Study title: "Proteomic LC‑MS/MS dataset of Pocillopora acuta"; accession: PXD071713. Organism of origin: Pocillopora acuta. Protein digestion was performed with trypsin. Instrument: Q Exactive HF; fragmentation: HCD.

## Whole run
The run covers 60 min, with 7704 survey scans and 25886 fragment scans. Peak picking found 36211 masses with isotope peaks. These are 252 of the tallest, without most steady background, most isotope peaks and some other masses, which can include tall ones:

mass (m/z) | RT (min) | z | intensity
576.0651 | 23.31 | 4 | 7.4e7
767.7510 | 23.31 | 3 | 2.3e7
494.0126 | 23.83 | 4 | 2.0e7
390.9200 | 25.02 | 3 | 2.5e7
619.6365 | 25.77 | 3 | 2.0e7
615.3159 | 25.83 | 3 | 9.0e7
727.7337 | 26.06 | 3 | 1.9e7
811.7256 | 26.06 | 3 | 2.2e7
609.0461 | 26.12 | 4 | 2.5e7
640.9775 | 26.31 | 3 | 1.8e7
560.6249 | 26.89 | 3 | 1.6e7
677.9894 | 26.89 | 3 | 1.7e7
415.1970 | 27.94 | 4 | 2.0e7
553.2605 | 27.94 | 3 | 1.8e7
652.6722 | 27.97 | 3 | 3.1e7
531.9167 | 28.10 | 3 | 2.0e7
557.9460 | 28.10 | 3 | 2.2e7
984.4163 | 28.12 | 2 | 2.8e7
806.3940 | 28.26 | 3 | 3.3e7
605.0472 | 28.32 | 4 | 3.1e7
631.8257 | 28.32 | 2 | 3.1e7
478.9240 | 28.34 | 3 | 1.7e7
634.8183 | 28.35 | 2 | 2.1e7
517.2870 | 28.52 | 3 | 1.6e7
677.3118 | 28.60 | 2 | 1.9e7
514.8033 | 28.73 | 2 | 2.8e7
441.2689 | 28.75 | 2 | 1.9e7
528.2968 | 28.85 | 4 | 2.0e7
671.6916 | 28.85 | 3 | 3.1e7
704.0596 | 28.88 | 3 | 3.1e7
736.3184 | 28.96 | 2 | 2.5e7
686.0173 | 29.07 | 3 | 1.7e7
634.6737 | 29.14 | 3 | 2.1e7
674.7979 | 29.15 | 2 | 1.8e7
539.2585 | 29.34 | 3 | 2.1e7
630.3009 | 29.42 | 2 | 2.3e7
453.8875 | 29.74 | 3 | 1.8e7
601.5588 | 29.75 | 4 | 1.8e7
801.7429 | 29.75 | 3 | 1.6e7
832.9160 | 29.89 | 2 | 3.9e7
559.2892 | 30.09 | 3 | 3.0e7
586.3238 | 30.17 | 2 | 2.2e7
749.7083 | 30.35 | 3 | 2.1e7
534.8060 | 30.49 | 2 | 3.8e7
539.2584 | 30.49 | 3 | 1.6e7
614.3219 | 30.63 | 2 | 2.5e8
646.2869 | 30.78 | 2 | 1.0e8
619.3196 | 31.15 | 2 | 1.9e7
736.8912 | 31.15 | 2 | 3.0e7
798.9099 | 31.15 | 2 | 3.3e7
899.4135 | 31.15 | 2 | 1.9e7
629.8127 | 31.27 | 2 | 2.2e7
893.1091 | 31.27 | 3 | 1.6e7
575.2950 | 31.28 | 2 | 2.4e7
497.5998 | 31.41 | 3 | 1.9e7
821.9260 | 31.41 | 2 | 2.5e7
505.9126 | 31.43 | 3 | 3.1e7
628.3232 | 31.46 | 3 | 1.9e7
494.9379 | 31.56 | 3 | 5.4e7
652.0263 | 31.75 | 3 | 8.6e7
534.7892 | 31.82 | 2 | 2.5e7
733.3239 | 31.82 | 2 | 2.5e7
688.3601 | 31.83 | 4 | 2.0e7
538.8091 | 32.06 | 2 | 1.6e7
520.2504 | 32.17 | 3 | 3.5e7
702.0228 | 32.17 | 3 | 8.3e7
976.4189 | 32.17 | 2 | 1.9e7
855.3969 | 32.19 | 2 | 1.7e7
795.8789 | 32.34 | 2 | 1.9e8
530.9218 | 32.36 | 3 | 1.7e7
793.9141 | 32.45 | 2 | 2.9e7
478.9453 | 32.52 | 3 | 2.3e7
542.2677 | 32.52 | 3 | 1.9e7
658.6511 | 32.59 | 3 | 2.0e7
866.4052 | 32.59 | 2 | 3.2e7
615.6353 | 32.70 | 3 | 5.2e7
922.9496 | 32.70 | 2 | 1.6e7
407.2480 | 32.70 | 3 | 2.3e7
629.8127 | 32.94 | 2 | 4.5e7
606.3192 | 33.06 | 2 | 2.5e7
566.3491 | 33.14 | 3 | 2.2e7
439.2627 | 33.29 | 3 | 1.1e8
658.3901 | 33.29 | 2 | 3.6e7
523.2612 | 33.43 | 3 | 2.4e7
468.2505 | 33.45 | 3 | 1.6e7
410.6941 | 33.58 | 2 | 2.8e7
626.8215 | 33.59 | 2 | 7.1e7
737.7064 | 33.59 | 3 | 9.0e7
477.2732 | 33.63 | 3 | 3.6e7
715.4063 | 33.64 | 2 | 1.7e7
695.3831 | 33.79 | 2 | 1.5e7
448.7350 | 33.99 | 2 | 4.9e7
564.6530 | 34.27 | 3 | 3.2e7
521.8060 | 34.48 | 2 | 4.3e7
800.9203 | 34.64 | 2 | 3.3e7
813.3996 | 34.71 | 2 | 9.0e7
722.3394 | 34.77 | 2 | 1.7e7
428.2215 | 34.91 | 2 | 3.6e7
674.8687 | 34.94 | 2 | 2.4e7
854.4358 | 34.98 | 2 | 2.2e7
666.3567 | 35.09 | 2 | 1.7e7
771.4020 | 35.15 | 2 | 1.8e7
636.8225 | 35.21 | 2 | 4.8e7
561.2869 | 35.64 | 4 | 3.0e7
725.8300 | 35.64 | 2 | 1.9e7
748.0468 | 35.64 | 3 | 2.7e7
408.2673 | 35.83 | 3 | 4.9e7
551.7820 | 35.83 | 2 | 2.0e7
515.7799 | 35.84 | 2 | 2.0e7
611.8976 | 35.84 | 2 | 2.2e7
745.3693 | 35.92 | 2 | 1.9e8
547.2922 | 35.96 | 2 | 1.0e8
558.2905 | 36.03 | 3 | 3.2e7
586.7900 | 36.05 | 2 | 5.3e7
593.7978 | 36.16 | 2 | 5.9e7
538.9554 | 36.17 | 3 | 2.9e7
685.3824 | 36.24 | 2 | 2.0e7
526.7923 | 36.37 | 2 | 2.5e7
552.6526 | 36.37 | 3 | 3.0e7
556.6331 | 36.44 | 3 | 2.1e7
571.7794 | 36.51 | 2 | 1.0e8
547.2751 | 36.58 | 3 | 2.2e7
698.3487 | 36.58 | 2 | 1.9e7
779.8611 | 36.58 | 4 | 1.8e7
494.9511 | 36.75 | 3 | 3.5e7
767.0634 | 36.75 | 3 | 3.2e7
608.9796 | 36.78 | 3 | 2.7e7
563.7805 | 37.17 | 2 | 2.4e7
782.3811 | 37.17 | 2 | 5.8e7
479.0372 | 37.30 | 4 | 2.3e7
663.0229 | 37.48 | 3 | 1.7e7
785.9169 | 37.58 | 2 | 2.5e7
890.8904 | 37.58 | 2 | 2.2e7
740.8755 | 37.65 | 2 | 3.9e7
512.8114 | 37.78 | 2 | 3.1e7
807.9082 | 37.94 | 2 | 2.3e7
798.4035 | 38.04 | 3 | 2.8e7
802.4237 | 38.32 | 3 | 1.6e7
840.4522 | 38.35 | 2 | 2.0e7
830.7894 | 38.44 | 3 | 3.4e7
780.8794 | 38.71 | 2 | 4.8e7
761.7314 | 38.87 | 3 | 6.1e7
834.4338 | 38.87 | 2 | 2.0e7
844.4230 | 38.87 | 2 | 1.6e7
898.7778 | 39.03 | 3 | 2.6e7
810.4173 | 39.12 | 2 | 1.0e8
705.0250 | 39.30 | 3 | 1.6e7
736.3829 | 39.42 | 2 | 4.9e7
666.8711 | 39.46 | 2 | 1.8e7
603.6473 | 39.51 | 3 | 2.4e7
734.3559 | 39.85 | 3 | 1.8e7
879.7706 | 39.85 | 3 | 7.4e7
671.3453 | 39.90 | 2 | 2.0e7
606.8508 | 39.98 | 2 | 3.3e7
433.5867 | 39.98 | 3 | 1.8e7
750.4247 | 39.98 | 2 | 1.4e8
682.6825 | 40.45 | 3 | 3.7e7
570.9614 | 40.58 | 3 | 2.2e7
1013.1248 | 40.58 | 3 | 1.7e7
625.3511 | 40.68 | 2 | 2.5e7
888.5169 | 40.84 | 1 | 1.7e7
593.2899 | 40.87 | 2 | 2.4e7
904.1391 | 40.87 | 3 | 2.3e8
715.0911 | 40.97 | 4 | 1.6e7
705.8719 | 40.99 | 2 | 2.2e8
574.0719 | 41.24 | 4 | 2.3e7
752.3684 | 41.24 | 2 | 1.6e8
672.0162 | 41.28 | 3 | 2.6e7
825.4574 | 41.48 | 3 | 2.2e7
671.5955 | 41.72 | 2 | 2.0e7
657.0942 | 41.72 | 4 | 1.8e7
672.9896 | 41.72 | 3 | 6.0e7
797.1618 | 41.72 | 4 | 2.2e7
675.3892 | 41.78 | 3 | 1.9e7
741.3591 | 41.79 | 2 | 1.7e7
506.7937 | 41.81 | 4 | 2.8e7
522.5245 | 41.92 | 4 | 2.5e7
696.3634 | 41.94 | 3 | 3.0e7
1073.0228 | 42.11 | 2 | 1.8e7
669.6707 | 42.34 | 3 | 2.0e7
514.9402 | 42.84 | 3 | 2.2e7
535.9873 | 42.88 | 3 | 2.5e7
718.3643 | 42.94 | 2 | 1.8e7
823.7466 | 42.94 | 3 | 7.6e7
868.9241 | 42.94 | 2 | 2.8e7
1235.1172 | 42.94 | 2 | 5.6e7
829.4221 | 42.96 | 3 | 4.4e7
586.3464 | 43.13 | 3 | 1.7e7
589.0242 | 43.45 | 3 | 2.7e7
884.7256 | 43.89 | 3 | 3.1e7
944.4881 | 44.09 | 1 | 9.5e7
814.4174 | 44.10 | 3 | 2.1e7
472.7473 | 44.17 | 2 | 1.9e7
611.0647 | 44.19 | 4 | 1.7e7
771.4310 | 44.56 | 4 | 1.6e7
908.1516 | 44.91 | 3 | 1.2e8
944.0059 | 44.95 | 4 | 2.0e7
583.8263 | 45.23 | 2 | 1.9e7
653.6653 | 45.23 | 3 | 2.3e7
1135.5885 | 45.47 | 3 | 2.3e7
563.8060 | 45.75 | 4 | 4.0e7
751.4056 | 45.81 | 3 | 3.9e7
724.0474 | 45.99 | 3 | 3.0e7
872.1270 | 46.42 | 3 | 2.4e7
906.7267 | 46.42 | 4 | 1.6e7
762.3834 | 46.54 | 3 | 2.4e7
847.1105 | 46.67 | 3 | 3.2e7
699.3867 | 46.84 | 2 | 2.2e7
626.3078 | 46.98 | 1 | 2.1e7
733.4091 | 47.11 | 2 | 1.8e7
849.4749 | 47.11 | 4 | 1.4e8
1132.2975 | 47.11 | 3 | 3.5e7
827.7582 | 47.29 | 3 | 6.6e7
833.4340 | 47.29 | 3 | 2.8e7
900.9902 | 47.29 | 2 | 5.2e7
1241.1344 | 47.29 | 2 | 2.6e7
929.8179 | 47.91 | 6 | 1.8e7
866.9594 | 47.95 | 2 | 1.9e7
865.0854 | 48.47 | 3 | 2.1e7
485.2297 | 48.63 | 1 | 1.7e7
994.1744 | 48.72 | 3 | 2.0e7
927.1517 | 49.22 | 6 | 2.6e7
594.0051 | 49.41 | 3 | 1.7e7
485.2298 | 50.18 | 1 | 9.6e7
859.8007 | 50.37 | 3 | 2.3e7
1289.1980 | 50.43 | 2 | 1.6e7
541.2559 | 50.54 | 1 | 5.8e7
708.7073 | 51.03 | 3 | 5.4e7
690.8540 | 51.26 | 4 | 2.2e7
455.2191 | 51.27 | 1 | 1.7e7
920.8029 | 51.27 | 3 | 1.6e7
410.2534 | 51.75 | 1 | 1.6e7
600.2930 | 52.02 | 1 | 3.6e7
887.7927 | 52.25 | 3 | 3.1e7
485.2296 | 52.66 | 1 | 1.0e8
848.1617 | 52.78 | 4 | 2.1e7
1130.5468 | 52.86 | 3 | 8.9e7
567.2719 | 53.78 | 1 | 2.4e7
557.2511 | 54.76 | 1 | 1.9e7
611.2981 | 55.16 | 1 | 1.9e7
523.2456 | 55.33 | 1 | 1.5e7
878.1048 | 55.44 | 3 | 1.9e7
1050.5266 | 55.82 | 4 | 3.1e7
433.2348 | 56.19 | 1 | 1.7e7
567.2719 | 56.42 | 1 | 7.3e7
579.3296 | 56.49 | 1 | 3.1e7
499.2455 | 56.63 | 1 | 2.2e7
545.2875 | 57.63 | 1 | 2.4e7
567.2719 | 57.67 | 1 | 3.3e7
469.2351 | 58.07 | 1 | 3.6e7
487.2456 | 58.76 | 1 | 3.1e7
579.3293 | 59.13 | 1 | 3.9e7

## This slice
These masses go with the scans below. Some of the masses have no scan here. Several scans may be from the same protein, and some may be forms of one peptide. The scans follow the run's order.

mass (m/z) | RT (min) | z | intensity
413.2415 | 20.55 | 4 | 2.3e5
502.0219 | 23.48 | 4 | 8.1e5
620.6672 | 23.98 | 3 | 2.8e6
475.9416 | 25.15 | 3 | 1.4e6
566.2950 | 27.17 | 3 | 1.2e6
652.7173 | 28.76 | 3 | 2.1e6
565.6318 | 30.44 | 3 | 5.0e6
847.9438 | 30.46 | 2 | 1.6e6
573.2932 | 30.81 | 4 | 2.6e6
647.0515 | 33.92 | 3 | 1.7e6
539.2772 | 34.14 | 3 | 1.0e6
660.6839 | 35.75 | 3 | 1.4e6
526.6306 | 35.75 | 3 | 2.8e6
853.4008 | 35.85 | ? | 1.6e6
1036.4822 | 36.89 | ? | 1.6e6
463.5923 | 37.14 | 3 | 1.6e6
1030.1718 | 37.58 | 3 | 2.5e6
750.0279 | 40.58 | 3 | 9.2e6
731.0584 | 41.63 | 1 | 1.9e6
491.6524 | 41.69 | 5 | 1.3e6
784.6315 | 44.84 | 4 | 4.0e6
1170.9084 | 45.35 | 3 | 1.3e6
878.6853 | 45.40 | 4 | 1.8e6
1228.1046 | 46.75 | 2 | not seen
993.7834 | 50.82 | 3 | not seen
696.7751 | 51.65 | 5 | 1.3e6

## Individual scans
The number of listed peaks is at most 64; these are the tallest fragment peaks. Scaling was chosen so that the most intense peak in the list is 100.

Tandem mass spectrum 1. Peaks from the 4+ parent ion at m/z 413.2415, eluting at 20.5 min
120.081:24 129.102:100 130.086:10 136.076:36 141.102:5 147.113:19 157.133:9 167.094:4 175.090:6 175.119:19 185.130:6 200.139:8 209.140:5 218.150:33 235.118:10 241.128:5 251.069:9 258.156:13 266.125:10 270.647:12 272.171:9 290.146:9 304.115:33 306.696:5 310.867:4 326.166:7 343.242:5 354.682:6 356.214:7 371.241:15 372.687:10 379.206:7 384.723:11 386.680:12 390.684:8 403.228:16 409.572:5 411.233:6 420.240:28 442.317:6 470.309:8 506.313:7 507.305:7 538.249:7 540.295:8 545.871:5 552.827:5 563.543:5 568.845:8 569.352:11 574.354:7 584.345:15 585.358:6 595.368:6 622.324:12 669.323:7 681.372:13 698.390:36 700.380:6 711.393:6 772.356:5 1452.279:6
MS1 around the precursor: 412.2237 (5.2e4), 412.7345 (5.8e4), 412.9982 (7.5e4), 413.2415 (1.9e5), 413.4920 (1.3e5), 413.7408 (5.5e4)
Identified fragments: y1-H2O 129.10; b6 698.39; y2 218.15; y8²⁺ 420.24; y1 147.11; b3 371.24; b5 584.35; b6-NH3 681.37; b2 258.16; y7²⁺ 384.72; AGH internal 266.13; y1-NH3 130.09; b4 470.31; y2-H2O 200.14; y6²⁺ 356.21; y5 574.35; IAGH internal 379.21; y8-H2O²⁺ 411.23; a4 442.32; b2-NH3 241.13; a3 343.24; y3²⁺ 167.09
Peptide matches:
  TRLVNNIAGHLKDAK [0.99]

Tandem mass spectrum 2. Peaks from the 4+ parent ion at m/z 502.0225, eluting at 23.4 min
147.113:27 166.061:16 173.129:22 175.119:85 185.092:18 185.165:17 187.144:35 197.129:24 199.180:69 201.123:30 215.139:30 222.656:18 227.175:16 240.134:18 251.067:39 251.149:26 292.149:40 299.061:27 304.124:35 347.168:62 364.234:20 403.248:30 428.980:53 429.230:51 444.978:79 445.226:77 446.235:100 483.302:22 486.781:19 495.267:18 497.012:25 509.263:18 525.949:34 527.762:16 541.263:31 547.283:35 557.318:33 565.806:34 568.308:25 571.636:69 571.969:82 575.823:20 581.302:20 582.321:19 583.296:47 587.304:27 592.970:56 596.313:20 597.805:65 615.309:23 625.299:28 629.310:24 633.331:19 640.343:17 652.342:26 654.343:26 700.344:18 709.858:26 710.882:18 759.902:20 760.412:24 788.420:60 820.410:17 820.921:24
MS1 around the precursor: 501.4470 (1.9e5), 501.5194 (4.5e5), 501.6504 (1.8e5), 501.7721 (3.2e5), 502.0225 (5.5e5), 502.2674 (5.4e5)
Identified fragments: y4 446.24; y1 175.12; b16³⁺ 571.97; y16⁴⁺ 444.98; y16⁴⁺ isotope 445.23; a2 199.18; b11²⁺ 597.81; y3 347.17; y15-CH4SO²⁺ 788.42; y16³⁺ 592.97; y5 583.30; y5²⁺ 292.15; y15³⁺ 547.28; b4-H2O 403.25; b12²⁺ 654.34; prec-H2O⁴⁺ 497.01; y10²⁺ 575.82; b3 364.23; y11²⁺ 633.33; y13³⁺ 509.26; b13²⁺ 710.88; y15²⁺ 820.41; b2 227.18
Peptide matches:
  IIHGGM[+15.9949]IDRQGLLHVGDR at M+2 [0.99]

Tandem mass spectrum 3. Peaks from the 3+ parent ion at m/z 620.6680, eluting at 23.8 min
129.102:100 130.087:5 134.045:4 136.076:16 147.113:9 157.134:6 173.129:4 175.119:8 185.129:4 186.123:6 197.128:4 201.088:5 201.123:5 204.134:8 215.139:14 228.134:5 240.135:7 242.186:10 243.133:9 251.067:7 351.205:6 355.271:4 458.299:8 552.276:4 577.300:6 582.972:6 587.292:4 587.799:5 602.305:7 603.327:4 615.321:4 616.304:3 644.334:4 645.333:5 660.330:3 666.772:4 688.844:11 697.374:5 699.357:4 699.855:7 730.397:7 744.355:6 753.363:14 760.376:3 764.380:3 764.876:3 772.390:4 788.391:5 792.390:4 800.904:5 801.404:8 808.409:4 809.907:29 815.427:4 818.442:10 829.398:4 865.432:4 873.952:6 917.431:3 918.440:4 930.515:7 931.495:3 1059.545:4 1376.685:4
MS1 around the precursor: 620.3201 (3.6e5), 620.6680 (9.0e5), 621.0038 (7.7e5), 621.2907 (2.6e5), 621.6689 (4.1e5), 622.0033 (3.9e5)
Identified fragments: y1-H2O 129.10; y14²⁺ 809.91; y13²⁺ 753.36; y12²⁺ 688.84; b2 242.19; y1 147.11; y2 204.13; y14-NH3²⁺ 801.40; y8 930.52; y6 730.40; y5 602.31; y3 351.21; y15³⁺ 582.97; y2-H2O 186.12; y15²⁺ 873.95; y13-H2O²⁺ 744.36; y14-H2O²⁺ 800.90; y11²⁺ 645.33; y1-NH3 130.09; y12 1376.69; b3 355.27; y9 1059.55; y15-NH3²⁺ 865.43
Peptide matches:
  LKLESTEESLKNHFGK [0.99]

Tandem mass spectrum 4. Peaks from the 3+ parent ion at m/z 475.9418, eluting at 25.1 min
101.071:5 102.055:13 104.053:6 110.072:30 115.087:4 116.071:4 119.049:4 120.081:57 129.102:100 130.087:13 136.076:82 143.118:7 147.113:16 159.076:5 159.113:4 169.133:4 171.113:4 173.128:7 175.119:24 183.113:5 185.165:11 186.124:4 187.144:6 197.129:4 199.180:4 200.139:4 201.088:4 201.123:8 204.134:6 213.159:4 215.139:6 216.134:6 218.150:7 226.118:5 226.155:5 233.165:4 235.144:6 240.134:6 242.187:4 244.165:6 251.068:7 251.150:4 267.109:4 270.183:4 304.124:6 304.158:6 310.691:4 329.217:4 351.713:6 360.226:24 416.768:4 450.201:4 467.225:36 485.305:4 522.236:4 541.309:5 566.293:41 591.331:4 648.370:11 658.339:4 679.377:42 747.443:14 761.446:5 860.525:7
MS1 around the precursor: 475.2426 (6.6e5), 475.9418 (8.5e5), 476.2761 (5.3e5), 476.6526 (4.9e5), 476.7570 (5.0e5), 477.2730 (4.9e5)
Identified fragments: b2²⁺ 129.10; imm(Y) 136.08; y5 679.38; y4 566.29; y3 467.23; y1 175.12; b6 747.44; imm(E) 102.06; b5 648.37; VL-CO internal 185.17; b7 860.53; y2 304.16; y3-NH3 450.20; b4 485.31; KI internal 242.19; VL internal 213.16
Peptide matches:
  KKIDYVLVYER [0.99]

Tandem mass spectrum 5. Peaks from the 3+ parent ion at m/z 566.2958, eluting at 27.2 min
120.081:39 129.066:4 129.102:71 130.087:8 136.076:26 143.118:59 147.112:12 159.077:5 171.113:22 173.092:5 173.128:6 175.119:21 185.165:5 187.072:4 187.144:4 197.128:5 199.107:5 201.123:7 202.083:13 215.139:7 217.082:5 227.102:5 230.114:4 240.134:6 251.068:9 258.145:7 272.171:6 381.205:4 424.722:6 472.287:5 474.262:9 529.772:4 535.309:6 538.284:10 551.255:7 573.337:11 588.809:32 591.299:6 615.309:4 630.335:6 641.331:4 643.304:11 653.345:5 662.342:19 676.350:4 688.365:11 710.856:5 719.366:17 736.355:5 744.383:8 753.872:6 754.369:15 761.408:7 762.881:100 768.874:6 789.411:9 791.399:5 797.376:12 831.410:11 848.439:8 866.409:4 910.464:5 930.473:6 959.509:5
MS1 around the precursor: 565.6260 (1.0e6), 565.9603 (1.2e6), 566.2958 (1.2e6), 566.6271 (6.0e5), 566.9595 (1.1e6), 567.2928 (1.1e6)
Identified fragments: y13²⁺ 762.88; a2 143.12; imm(F) 120.08; y10²⁺ 588.81; b2 171.11; y1 175.12; y11²⁺ 662.34; y12²⁺ 719.37; y13-NH3²⁺ 754.37; SN internal 202.08; y7-NH3 831.41; y9²⁺ 538.28; y8²⁺ 474.26; y7 848.44; y6-NH3 744.38; y6 761.41; b3 258.15; y13-H2O²⁺ 753.87; y4 535.31; b3-H2O 240.13; y8-NH3 930.47; y7²⁺ 424.72; PE internal 227.10; PE-CO internal 199.11; y11-H2O²⁺ 653.35; y12-NH3²⁺ 710.86; y6²⁺ 381.21; TQ internal 230.11; y9-NH3²⁺ 529.77
Peptide matches:
  AVSNFTQVSPEFGRR at M+2 [0.99]

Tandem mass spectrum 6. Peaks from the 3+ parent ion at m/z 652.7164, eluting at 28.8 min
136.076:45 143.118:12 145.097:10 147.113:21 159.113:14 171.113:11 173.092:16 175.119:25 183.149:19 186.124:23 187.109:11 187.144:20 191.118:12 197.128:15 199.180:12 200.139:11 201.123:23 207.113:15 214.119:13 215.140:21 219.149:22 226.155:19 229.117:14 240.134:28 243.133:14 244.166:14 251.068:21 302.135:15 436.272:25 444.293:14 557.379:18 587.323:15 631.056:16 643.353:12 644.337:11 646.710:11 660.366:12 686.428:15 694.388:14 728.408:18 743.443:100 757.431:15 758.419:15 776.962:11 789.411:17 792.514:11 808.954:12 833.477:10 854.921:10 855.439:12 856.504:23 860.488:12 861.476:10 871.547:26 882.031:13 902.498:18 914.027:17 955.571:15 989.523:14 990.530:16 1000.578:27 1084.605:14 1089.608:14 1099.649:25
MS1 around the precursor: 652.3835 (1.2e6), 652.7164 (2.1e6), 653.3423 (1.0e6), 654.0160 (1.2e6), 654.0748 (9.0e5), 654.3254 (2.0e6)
Identified fragments: y7 743.44; y9 1000.58; y8 871.55; y8²⁺ 436.27; y1 175.12; y10 1099.65; b8 856.50; b2 226.16; y5 557.38; y17²⁺ 914.03; prec-CH4SO³⁺ 631.06; b9 955.57; b7 757.43; y6 686.43; b10 1084.61; y4 444.29; y17-CH4SO²⁺ 882.03; y15²⁺ 808.95; b6 644.34; prec-NH3³⁺ 646.71; y15-CH4SO²⁺ 776.96
Peptide matches:
  KPLGM[+15.9949]TLVVEKGELVVAR at M+1 [0.99]

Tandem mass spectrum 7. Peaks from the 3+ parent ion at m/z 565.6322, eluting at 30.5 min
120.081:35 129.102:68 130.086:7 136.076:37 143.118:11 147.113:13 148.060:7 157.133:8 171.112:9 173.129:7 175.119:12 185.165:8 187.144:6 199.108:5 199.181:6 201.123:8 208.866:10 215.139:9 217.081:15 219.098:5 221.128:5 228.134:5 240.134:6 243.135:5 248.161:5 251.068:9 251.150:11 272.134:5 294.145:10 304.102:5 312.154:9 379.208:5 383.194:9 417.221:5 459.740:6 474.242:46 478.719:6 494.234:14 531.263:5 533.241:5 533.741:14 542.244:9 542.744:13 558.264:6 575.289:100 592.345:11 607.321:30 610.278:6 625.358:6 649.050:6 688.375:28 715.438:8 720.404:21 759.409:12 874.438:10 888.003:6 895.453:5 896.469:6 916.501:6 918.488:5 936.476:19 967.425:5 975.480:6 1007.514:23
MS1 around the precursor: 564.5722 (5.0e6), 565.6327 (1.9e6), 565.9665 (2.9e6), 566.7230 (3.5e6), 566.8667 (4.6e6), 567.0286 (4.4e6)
Identified fragments: y5 575.29; y4 474.24; b5 607.32; y6 688.38; b9 1007.51; b6 720.40; b8 936.48; TD internal 217.08; b4 494.23; y1 175.12; y7 759.41; b2 251.15; y8 874.44; LT internal 215.14; LT-CO internal 187.14; b8-H2O²⁺ 459.74; y5-NH3 558.26; y9 975.48; y2-NH3 272.13; y3 417.22; b3 379.21
Peptide matches:
  IHQDLLTDAITGQNR [0.99]

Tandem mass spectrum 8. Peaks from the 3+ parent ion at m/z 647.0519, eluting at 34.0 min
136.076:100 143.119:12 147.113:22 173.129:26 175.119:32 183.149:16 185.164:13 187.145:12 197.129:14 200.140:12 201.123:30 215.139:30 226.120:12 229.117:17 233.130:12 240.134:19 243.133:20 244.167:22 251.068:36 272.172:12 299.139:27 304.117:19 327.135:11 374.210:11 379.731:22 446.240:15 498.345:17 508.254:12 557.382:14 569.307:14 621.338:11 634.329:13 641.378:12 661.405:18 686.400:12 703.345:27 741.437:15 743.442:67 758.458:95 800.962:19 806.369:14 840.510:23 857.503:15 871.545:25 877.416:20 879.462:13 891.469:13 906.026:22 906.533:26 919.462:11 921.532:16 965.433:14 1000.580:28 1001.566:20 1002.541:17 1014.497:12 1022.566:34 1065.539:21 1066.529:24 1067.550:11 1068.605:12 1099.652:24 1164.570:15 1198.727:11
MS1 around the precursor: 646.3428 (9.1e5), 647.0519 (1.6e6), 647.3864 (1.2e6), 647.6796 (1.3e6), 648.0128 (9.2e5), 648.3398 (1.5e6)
Identified fragments: y7 743.44; y1 175.12; y9 1000.58; y17²⁺ isotope 906.53; y8 871.55; y10 1099.65; b8 840.51; y17²⁺ 906.03; y15²⁺ 800.96; b7 741.44; y16²⁺ 857.50; y5 557.38; prec-NH3³⁺ 641.38; b10 1068.61; y11 1198.73
Peptide matches:
  KPLGMTLVVEKGELVVAR [0.99]
Probable co-eluting peptide: RKEDNYLTYPYLIPR (3+, m/z 647.68): y2 272.17; y4 498.35; y5 661.41; y6 758.46; b7 919.46; y8 1022.57

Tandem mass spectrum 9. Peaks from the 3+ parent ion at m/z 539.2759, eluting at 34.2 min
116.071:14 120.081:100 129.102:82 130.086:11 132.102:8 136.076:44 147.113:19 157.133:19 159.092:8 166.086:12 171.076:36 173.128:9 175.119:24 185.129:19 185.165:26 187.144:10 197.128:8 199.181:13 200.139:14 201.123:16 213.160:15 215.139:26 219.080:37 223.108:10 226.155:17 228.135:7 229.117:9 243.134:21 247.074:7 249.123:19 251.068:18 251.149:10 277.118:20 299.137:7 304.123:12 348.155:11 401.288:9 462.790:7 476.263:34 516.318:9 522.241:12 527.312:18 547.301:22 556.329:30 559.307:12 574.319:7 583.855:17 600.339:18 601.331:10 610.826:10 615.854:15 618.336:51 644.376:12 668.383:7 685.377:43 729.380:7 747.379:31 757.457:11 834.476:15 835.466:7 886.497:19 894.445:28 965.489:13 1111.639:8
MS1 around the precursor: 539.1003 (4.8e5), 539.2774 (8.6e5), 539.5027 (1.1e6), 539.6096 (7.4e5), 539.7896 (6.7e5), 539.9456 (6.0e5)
Identified fragments: y12²⁺ 685.38; a2 219.08; y9²⁺ 556.33; y1 175.12; y7 886.50; y5 644.38; y6 757.46; y3 401.29; y4 516.32; y9 1111.64; b2 247.07
Peptide matches:
  DMSGNPKELQDLLR [0.99]

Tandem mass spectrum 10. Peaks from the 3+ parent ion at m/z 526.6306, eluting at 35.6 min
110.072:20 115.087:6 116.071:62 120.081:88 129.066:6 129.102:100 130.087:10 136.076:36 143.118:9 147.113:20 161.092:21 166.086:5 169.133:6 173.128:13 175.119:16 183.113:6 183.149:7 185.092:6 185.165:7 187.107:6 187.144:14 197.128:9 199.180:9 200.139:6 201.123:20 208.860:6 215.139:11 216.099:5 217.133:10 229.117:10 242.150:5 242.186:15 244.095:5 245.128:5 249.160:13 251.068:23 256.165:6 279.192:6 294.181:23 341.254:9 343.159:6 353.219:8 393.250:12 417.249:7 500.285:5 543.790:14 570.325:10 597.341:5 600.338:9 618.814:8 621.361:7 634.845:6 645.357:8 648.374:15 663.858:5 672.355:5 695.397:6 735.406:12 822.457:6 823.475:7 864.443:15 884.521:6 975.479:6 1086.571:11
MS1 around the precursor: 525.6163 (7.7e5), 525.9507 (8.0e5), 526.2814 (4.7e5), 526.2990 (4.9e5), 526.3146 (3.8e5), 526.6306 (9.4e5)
Identified fragments: y1-H2O 129.10; imm(F) 120.08; y2 294.18; y1 147.11; b2 242.19; y7 864.44; y6 735.41; y3 393.25; y1-NH3 130.09; b3 341.25; y3²⁺ 197.13; y10²⁺ 618.81; y5 621.36; NDI internal 343.16; y8-NH3 975.48
Peptide matches:
  LKVPFQENDIVFK at M+1 [0.99]

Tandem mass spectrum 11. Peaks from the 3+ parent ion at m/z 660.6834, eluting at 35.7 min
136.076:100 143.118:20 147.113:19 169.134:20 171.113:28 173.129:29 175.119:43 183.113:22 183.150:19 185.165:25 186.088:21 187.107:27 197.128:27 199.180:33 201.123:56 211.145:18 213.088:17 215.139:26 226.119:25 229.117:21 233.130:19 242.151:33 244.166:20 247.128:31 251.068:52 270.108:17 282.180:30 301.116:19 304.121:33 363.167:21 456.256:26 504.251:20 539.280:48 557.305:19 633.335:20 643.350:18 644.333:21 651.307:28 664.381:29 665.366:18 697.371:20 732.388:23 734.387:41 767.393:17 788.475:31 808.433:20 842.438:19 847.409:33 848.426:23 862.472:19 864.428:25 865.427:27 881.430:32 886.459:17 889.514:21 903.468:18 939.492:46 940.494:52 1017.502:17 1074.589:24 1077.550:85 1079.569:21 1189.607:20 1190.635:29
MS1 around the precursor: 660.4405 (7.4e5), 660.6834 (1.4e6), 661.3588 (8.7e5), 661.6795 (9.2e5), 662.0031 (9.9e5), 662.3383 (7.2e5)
Identified fragments: imm(Y) 136.08; y9 1077.55; y9²⁺ 539.28; y1 175.12; y7 881.43; y5 664.38; y10 1190.64; b2 171.11; a2 143.12; a3 244.17; b16²⁺ 903.47; y6 767.39
Peptide matches:
  LGTNYLQLPVNCPYKTR [0.90]

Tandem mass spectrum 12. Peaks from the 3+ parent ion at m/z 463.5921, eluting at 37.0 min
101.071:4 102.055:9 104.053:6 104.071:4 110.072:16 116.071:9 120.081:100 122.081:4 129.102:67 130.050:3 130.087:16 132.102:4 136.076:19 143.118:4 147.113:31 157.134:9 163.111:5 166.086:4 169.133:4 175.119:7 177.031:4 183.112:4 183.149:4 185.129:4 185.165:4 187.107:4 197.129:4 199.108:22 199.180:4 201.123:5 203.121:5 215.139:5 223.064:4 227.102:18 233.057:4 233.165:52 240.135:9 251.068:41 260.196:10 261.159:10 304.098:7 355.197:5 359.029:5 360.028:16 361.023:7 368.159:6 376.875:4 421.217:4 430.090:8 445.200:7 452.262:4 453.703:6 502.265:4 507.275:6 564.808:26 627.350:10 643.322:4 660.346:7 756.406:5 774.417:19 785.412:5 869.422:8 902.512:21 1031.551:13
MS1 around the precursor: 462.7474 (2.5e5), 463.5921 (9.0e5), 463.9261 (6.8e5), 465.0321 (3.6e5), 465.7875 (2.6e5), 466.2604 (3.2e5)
Identified fragments: imm(F) 120.08; y1-H2O 129.10; a2 233.17; y1 147.11; y9²⁺ 564.81; PE-CO internal 199.11; y7 902.51; y6 774.42; imm(Y) 136.08; PE internal 227.10; y1-NH3 130.09; y8 1031.55; b2 261.16; y5 627.35; y2 260.20; imm(E) 102.06; FYG internal 368.16; y8-H2O²⁺ 507.28; PEK internal 355.20; y9³⁺ 376.88; FPEK internal 502.27
Peptide matches:
  IFPEKFYGFIK [0.99]

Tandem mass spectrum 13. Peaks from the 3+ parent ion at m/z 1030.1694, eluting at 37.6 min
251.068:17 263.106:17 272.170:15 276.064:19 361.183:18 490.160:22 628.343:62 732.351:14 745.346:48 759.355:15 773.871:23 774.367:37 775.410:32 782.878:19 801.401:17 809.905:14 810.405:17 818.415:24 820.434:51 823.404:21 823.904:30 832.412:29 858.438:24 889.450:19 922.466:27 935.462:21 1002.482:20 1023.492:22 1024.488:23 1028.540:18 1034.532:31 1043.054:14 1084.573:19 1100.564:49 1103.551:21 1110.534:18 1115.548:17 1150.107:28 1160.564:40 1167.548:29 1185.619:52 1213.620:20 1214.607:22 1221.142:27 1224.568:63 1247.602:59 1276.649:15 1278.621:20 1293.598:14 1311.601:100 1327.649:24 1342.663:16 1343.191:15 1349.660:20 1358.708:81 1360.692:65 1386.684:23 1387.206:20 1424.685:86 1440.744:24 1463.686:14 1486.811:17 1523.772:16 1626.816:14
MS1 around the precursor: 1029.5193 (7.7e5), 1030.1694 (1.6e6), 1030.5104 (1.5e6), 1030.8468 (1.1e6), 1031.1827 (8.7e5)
Identified fragments: y12 1358.71; y21²⁺ 1185.62; y7 820.43; y19²⁺ 1100.56; y9 1034.53; y20²⁺ 1150.11; y16²⁺ 922.47; y22²⁺ 1221.14; b25²⁺ 1327.65; prec-NH3³⁺ 1024.49; y8 935.46; y13 1486.81; y24²⁺ 1342.66; y23-NH3²⁺ 1276.65; y2 272.17; y18²⁺ 1043.05
Peptide matches:
  VSMSDQAAVDQILEDKPQVVDGQTVYPR [0.90]

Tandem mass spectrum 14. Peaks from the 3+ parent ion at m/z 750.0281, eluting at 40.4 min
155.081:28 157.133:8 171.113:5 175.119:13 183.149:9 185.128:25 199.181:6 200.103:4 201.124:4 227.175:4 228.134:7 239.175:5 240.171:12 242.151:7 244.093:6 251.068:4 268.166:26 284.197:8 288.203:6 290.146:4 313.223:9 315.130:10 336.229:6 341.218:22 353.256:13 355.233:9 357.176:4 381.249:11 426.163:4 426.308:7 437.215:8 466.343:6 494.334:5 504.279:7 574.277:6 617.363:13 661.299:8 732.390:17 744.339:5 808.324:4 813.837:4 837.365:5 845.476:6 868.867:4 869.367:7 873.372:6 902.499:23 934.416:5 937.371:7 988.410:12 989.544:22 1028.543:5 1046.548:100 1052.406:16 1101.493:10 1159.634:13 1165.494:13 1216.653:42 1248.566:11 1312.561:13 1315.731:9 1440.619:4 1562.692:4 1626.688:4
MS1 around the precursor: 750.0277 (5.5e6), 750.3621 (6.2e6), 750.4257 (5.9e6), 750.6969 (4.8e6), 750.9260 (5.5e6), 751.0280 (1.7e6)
Identified fragments: b2 155.08; b3 268.17; y8 1052.41; a4 353.26; y10 1312.56; y1 175.12; y9 1165.49; a3 240.17; y8-CH4SO 988.41; b4 381.25; y10-CH4SO 1248.57; QDA internal 315.13; y9-CH4SO 1101.49; LLQ internal 355.23; y5 661.30; y3 437.22; y14-NH3²⁺ 869.37; y4 574.28; y6-CH4SO 744.34; y15²⁺ 934.42; b5 494.33; y14-H2O²⁺ 868.87; y13 1626.69; LQD internal 357.18; y2 290.15; y13-CH4SO 1562.69; y11 1440.62
Peptide matches:
  GPILLQDAQFLDEM[+15.9949]SHFDR [0.99]
Probable co-eluting peptide: IAVGIGSGIDISELR (2+, m/z 750.42): b2 185.13; b3 284.20; y2 288.20; b4 341.22; y4 504.28; y5 617.36; y6 732.39; y7 845.48; y8 902.50; y10 1046.55; y11 1159.63; y12 1216.65

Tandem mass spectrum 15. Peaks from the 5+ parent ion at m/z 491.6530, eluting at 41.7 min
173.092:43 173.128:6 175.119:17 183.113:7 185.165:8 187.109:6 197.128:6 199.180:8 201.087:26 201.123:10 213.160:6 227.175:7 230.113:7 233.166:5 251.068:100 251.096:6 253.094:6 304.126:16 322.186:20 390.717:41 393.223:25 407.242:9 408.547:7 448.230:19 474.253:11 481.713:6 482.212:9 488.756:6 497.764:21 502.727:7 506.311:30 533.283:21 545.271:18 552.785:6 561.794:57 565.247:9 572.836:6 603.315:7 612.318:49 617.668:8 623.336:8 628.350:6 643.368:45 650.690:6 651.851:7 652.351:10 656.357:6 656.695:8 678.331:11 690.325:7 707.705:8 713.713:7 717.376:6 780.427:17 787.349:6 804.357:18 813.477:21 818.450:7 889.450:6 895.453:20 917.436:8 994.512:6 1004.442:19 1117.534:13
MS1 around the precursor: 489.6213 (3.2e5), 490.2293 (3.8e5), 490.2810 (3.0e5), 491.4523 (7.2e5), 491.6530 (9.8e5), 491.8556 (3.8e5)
Identified fragments: y10²⁺ 561.79; y11²⁺ 612.32; y5 643.37; a2 173.09; y6²⁺ 390.72; y4 506.31; b2 201.09; y3 393.22; y9²⁺ 533.28; y8²⁺ 497.76; y7 895.45; y2 322.19; y7²⁺ 448.23; b9 1004.44; y6 780.43; y1 175.12; b10 1117.53; y17³⁺ isotope 656.70; y16³⁺ 623.34; LL-CO internal 199.18; y19³⁺ 713.71; LL internal 227.18; y11³⁺ 408.55; TGA internal 230.11; b9²⁺ 502.73; y11-H2O²⁺ 603.32; y8-H2O²⁺ 488.76; y10-H2O²⁺ 552.79; y17³⁺ 656.36; DH internal 253.09
Peptide matches:
  AENGDVFRDLLTGAVDHHIAFR at M+1 [0.99]

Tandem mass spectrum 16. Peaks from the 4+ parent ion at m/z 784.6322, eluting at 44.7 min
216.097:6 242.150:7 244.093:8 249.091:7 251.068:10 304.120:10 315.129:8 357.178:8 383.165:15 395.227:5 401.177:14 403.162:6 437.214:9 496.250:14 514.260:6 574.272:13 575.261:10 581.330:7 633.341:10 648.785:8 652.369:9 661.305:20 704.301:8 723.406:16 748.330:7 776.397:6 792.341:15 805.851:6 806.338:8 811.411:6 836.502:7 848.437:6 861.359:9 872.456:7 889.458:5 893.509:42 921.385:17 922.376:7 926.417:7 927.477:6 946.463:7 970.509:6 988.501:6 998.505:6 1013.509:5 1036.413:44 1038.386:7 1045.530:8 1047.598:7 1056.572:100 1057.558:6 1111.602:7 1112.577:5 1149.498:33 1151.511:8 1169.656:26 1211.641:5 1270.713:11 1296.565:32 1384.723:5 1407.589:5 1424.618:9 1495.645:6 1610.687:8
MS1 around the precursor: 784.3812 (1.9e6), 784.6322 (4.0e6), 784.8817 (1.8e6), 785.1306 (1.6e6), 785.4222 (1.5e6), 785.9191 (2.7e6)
Identified fragments: y8 1036.41; y9 1149.50; y10 1296.57; y5 661.31; y7 921.39; y6 792.34; y4 574.27; b13-H2O²⁺ 633.34; y14-NH3²⁺ 861.36; y11 1424.62; y3 437.21; b4-CH4SO 357.18; y13 1610.69; QDA internal 315.13; y11-NH3²⁺ 704.30; y10²⁺ 648.79; y15²⁺ 926.42; y12²⁺ 748.33; y13²⁺ 805.85; b16-H2O²⁺ 811.41; b4-H2O 403.16; y12 1495.65; y11-NH3 1407.59
Peptide matches:
  TATM[+15.9949]TAGPRGPILLQDAQFLDEMSHFDR at M+1 [0.90]

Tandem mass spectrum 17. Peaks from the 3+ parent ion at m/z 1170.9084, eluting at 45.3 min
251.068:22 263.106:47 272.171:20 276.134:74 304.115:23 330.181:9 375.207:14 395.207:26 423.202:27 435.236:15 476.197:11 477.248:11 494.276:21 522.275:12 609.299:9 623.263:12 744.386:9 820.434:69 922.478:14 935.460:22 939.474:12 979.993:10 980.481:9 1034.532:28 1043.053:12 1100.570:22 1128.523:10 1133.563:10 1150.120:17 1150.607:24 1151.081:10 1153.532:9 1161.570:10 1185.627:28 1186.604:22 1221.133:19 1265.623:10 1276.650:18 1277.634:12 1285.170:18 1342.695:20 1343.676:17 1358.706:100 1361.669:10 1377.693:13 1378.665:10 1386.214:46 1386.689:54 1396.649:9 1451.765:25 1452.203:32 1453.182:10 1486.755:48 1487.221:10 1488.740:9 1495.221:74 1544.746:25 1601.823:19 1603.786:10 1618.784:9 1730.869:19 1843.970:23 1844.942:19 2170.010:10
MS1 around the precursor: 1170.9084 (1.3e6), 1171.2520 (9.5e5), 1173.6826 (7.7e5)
Compared with scan 13, the neutral mass is about 422.22 Da heavier. The peaks in common include scan 13's y9, y12, y16²⁺, y18²⁺, y19²⁺, y20²⁺, y21²⁺ and y22²⁺.
Identified fragments: y12 1358.71; b3 276.13; y27²⁺ 1495.22; y7 820.43; y25²⁺ 1386.21; y9 1034.53; y21²⁺ 1185.63; b4 423.20; a4 395.21; y28²⁺ 1544.75; y16 1843.97; y8 935.46; y19²⁺ 1100.57; a5 494.28; y24²⁺ 1342.70; y2 272.17; y14 1601.82; y15 1730.87; y22²⁺ 1221.13; y23-NH3²⁺ 1276.65; y23²⁺ 1285.17; y20²⁺ 1150.12; y3 435.24; y16²⁺ 922.48; y25-NH3²⁺ 1377.69; b5 522.28; y18²⁺ 1043.05; b6 609.30
Peptide matches:
  GFAFVSMSDQAAVDQILEDKPQVVDGQTVYPR [0.99]

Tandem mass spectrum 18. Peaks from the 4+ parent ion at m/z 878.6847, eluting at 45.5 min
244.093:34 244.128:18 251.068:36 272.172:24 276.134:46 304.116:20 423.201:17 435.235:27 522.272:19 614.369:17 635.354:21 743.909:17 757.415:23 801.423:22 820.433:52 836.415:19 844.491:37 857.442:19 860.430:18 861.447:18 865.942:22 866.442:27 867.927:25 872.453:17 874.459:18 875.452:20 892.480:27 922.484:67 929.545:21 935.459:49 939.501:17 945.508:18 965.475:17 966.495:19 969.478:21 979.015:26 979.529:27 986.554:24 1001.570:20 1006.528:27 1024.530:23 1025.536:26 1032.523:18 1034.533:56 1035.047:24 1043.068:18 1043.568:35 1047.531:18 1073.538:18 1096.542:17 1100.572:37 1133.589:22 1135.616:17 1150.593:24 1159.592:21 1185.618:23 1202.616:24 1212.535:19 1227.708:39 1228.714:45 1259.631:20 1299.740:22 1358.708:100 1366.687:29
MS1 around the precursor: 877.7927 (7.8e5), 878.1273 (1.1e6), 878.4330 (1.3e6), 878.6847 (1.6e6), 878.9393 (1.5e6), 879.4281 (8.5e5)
Identified fragments: y12 1358.71; y16²⁺ 922.48; y9 1034.53; y7 820.43; y8 935.46; b3 276.13; y19²⁺ 1100.57; y18²⁺ isotope 1043.57; DQ internal 244.09; y15²⁺ isotope 866.44; y3 435.24; y17²⁺ 979.02; y2 272.17; y21²⁺ 1185.62; y10 1133.59; y15²⁺ 865.94; y14²⁺ 801.42; y5 635.35; b5 522.27; b12 1212.54; y15-NH3²⁺ 857.44; DK internal 244.13; y18²⁺ 1043.07; b4 423.20; y13²⁺ 743.91
Peptide matches:
  GFAFVSMSDQAAVDQILEDKPQVVDGQTVYPR at M+1 [0.98]

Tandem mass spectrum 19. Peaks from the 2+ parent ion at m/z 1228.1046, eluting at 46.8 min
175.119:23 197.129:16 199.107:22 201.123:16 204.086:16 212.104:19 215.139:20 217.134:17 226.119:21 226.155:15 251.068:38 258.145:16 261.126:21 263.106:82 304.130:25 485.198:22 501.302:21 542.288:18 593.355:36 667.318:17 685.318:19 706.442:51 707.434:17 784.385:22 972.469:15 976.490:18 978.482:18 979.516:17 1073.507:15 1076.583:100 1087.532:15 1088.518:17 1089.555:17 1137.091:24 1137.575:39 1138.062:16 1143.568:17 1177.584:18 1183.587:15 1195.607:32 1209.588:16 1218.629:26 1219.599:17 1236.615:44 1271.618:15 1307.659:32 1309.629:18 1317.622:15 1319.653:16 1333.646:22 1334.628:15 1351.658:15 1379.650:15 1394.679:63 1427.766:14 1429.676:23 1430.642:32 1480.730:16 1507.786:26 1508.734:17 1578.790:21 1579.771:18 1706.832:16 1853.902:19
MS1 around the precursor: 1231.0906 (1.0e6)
Identified fragments: no ion series assigned
Peptide matches: none found

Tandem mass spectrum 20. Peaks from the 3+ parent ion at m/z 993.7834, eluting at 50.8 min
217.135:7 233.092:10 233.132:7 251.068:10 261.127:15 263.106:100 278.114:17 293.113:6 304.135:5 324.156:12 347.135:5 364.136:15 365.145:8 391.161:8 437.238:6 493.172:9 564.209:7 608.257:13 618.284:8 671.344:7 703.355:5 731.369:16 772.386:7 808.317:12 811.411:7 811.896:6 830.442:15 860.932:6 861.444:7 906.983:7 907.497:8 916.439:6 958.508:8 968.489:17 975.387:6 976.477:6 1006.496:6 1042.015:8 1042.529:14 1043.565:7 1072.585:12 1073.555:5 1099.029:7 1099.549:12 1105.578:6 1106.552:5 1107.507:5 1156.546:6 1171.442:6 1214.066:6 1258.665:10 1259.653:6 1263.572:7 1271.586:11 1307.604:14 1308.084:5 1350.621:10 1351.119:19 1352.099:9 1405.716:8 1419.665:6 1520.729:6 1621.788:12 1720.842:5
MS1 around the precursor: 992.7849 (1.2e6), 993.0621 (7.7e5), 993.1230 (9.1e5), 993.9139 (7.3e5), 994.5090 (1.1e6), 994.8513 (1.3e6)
Identified fragments: y23²⁺ isotope 1351.12; b2 278.11; y16²⁺ 968.49; y6 731.37; y7 830.44; y13 1621.79; y9 1072.59; y21²⁺ 1271.59; y10 1258.67; y23²⁺ 1350.62; y11 1405.72; b3 365.15; y5 618.28; y17²⁺ 1042.02; y13²⁺ 811.41; y18²⁺ 1099.03; y20²⁺ 1214.07; y12 1520.73; y19²⁺ 1156.55; y14²⁺ 860.93; y15-NH3²⁺ 916.44; y14 1720.84; y11²⁺ 703.36; b3-H2O 347.14
Peptide matches:
  YNSADDDNFSQVTDFWNKVLNEAER at M+2 [0.99]

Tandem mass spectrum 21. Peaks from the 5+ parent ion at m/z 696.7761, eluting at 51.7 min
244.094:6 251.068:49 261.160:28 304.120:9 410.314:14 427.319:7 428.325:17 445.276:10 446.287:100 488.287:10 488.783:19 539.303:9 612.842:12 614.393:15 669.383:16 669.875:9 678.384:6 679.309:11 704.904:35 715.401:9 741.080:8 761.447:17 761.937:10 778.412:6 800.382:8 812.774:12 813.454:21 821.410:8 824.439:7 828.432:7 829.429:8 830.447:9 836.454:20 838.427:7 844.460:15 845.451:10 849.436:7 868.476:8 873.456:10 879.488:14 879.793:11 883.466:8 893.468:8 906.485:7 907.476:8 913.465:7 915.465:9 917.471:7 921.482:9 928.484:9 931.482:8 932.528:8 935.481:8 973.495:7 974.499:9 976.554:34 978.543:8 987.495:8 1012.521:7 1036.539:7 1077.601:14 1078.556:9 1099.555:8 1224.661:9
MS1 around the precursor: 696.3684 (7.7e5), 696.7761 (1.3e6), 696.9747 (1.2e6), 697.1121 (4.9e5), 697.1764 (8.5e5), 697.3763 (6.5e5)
Identified fragments: y12²⁺ 704.90; y8 976.55; b2 261.16; y22³⁺ 836.45; y8²⁺ 488.78; y13²⁺ 761.45; y11²⁺ 669.38; b8 844.46; y5 614.39; y7 879.49; y9 1077.60; y10²⁺ 612.84; y21³⁺ 812.77; b5 488.29; b7 715.40; y10 1224.66; y9²⁺ 539.30; b19²⁺ 1036.54; b25³⁺ 913.47; b9 973.50
Peptide matches:
  LFIGGLNEEASEEDIKNVLAIFTPHQPEKIK [0.99]

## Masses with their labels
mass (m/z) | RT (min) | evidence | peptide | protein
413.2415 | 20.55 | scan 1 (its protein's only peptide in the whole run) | TRLVNNIAGHLKDAK | Catalase (A0A3M6TQ41) (rests on one peptide)
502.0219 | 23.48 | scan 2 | IIHGGM[+15.9949]IDRQGLLHVGDR at M+2 | MAGUK p55 subfamily member 6-like (A0AAU9XPY9)
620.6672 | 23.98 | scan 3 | LKLESTEESLKNHFGK | RRM domain-containing protein (A0A3M6V0W7)
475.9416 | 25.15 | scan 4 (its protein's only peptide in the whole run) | KKIDYVLVYER | Anoctamin (A0A3M6UA15) (rests on one peptide)
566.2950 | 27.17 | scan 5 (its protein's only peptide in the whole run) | AVSNFTQVSPEFGRR at M+2 | Catalase (A0A3M6TQ41) (rests on one peptide)
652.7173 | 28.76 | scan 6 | KPLGM[+15.9949]TLVVEKGELVVAR at M+1 | MAGUK p55 subfamily member 6-like (A0AAU9XPY9)
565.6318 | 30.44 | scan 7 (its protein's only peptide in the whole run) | IHQDLLTDAITGQNR | Uncharacterized protein (A0A3M6TTX9) (rests on one peptide)
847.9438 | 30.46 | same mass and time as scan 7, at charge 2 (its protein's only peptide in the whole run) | IHQDLLTDAITGQNR | Uncharacterized protein (A0A3M6TTX9) (rests on one peptide)
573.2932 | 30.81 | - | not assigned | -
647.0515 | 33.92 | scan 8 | KPLGMTLVVEKGELVVAR | MAGUK p55 subfamily member 6-like (A0AAU9XPY9)
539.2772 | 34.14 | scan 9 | DMSGNPKELQDLLR | MAGUK p55 subfamily member 6-like (A0AAU9XPY9)
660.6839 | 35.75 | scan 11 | LGTNYLQLPVNCPYKTR | Catalase (A0A3M6TQ00)
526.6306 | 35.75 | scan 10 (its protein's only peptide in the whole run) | LKVPFQENDIVFK at M+1 | Anoctamin (A0A3M6UA15) (rests on one peptide)
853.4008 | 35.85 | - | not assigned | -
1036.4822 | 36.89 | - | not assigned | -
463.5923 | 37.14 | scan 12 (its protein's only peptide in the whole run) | IFPEKFYGFIK | RRM domain-containing protein (A0A3M6UPU0) (rests on one peptide)
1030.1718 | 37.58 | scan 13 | VSMSDQAAVDQILEDKPQVVDGQTVYPR | RRM domain-containing protein (A0A3M6V0W7)
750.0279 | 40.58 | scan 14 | GPILLQDAQFLDEM[+15.9949]SHFDR | Catalase (A0A3M6TQ00)
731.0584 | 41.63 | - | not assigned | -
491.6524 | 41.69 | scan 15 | AENGDVFRDLLTGAVDHHIAFR at M+1 | Uncharacterized protein (A0AAU9WU19)
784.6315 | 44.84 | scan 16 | TATM[+15.9949]TAGPRGPILLQDAQFLDEMSHFDR at M+1 | Catalase (A0A3M6TQ00)
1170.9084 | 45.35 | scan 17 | GFAFVSMSDQAAVDQILEDKPQVVDGQTVYPR | RRM domain-containing protein (A0A3M6V0W7)
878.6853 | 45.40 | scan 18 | GFAFVSMSDQAAVDQILEDKPQVVDGQTVYPR at M+1 | RRM domain-containing protein (A0A3M6V0W7)
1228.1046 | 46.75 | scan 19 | not assigned | -
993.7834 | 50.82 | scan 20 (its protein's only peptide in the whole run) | YNSADDDNFSQVTDFWNKVLNEAER at M+2 | Catalase (A0A3M6TQ41) (rests on one peptide)
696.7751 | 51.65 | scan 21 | LFIGGLNEEASEEDIKNVLAIFTPHQPEKIK | RRM domain-containing protein (A0A3M6V0W7)

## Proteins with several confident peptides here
- Scans 1, 5 and 20: 3 peptides of Catalase (pdam_00001889, A0A3M6TQ41, Pocillopora damicornis). These scans cover residues 428-467 and 474-488 of its 508 residues.
- Scans 2, 6, 8 and 9: 3 peptides of MAGUK p55 subfamily member 6-like (PMEA_00026945, A0AAU9XPY9, Pocillopora meandrina). These scans cover residues 154-189 and 197-210 of its 552 residues.
- Scans 3, 13, 17, 18 and 21: 4 peptides of RRM domain-containing protein (pdam_00019346, A0A3M6V0W7, Pocillopora damicornis). These scans cover residues 20-35, 54-85 and 104-134 of its 317 residues.
- Scans 4 and 10: 2 peptides of Anoctamin (pdam_00008746, A0A3M6UA15, Pocillopora damicornis). These scans cover residues 1963-1973 and 2125-2137 of its 4688 residues.
- Scans 11, 14 and 16: 3 peptides of Catalase (pdam_00001882, A0A3M6TQ00, Pocillopora damicornis). These scans cover residues 59-86 and 386-402 of its 540 residues.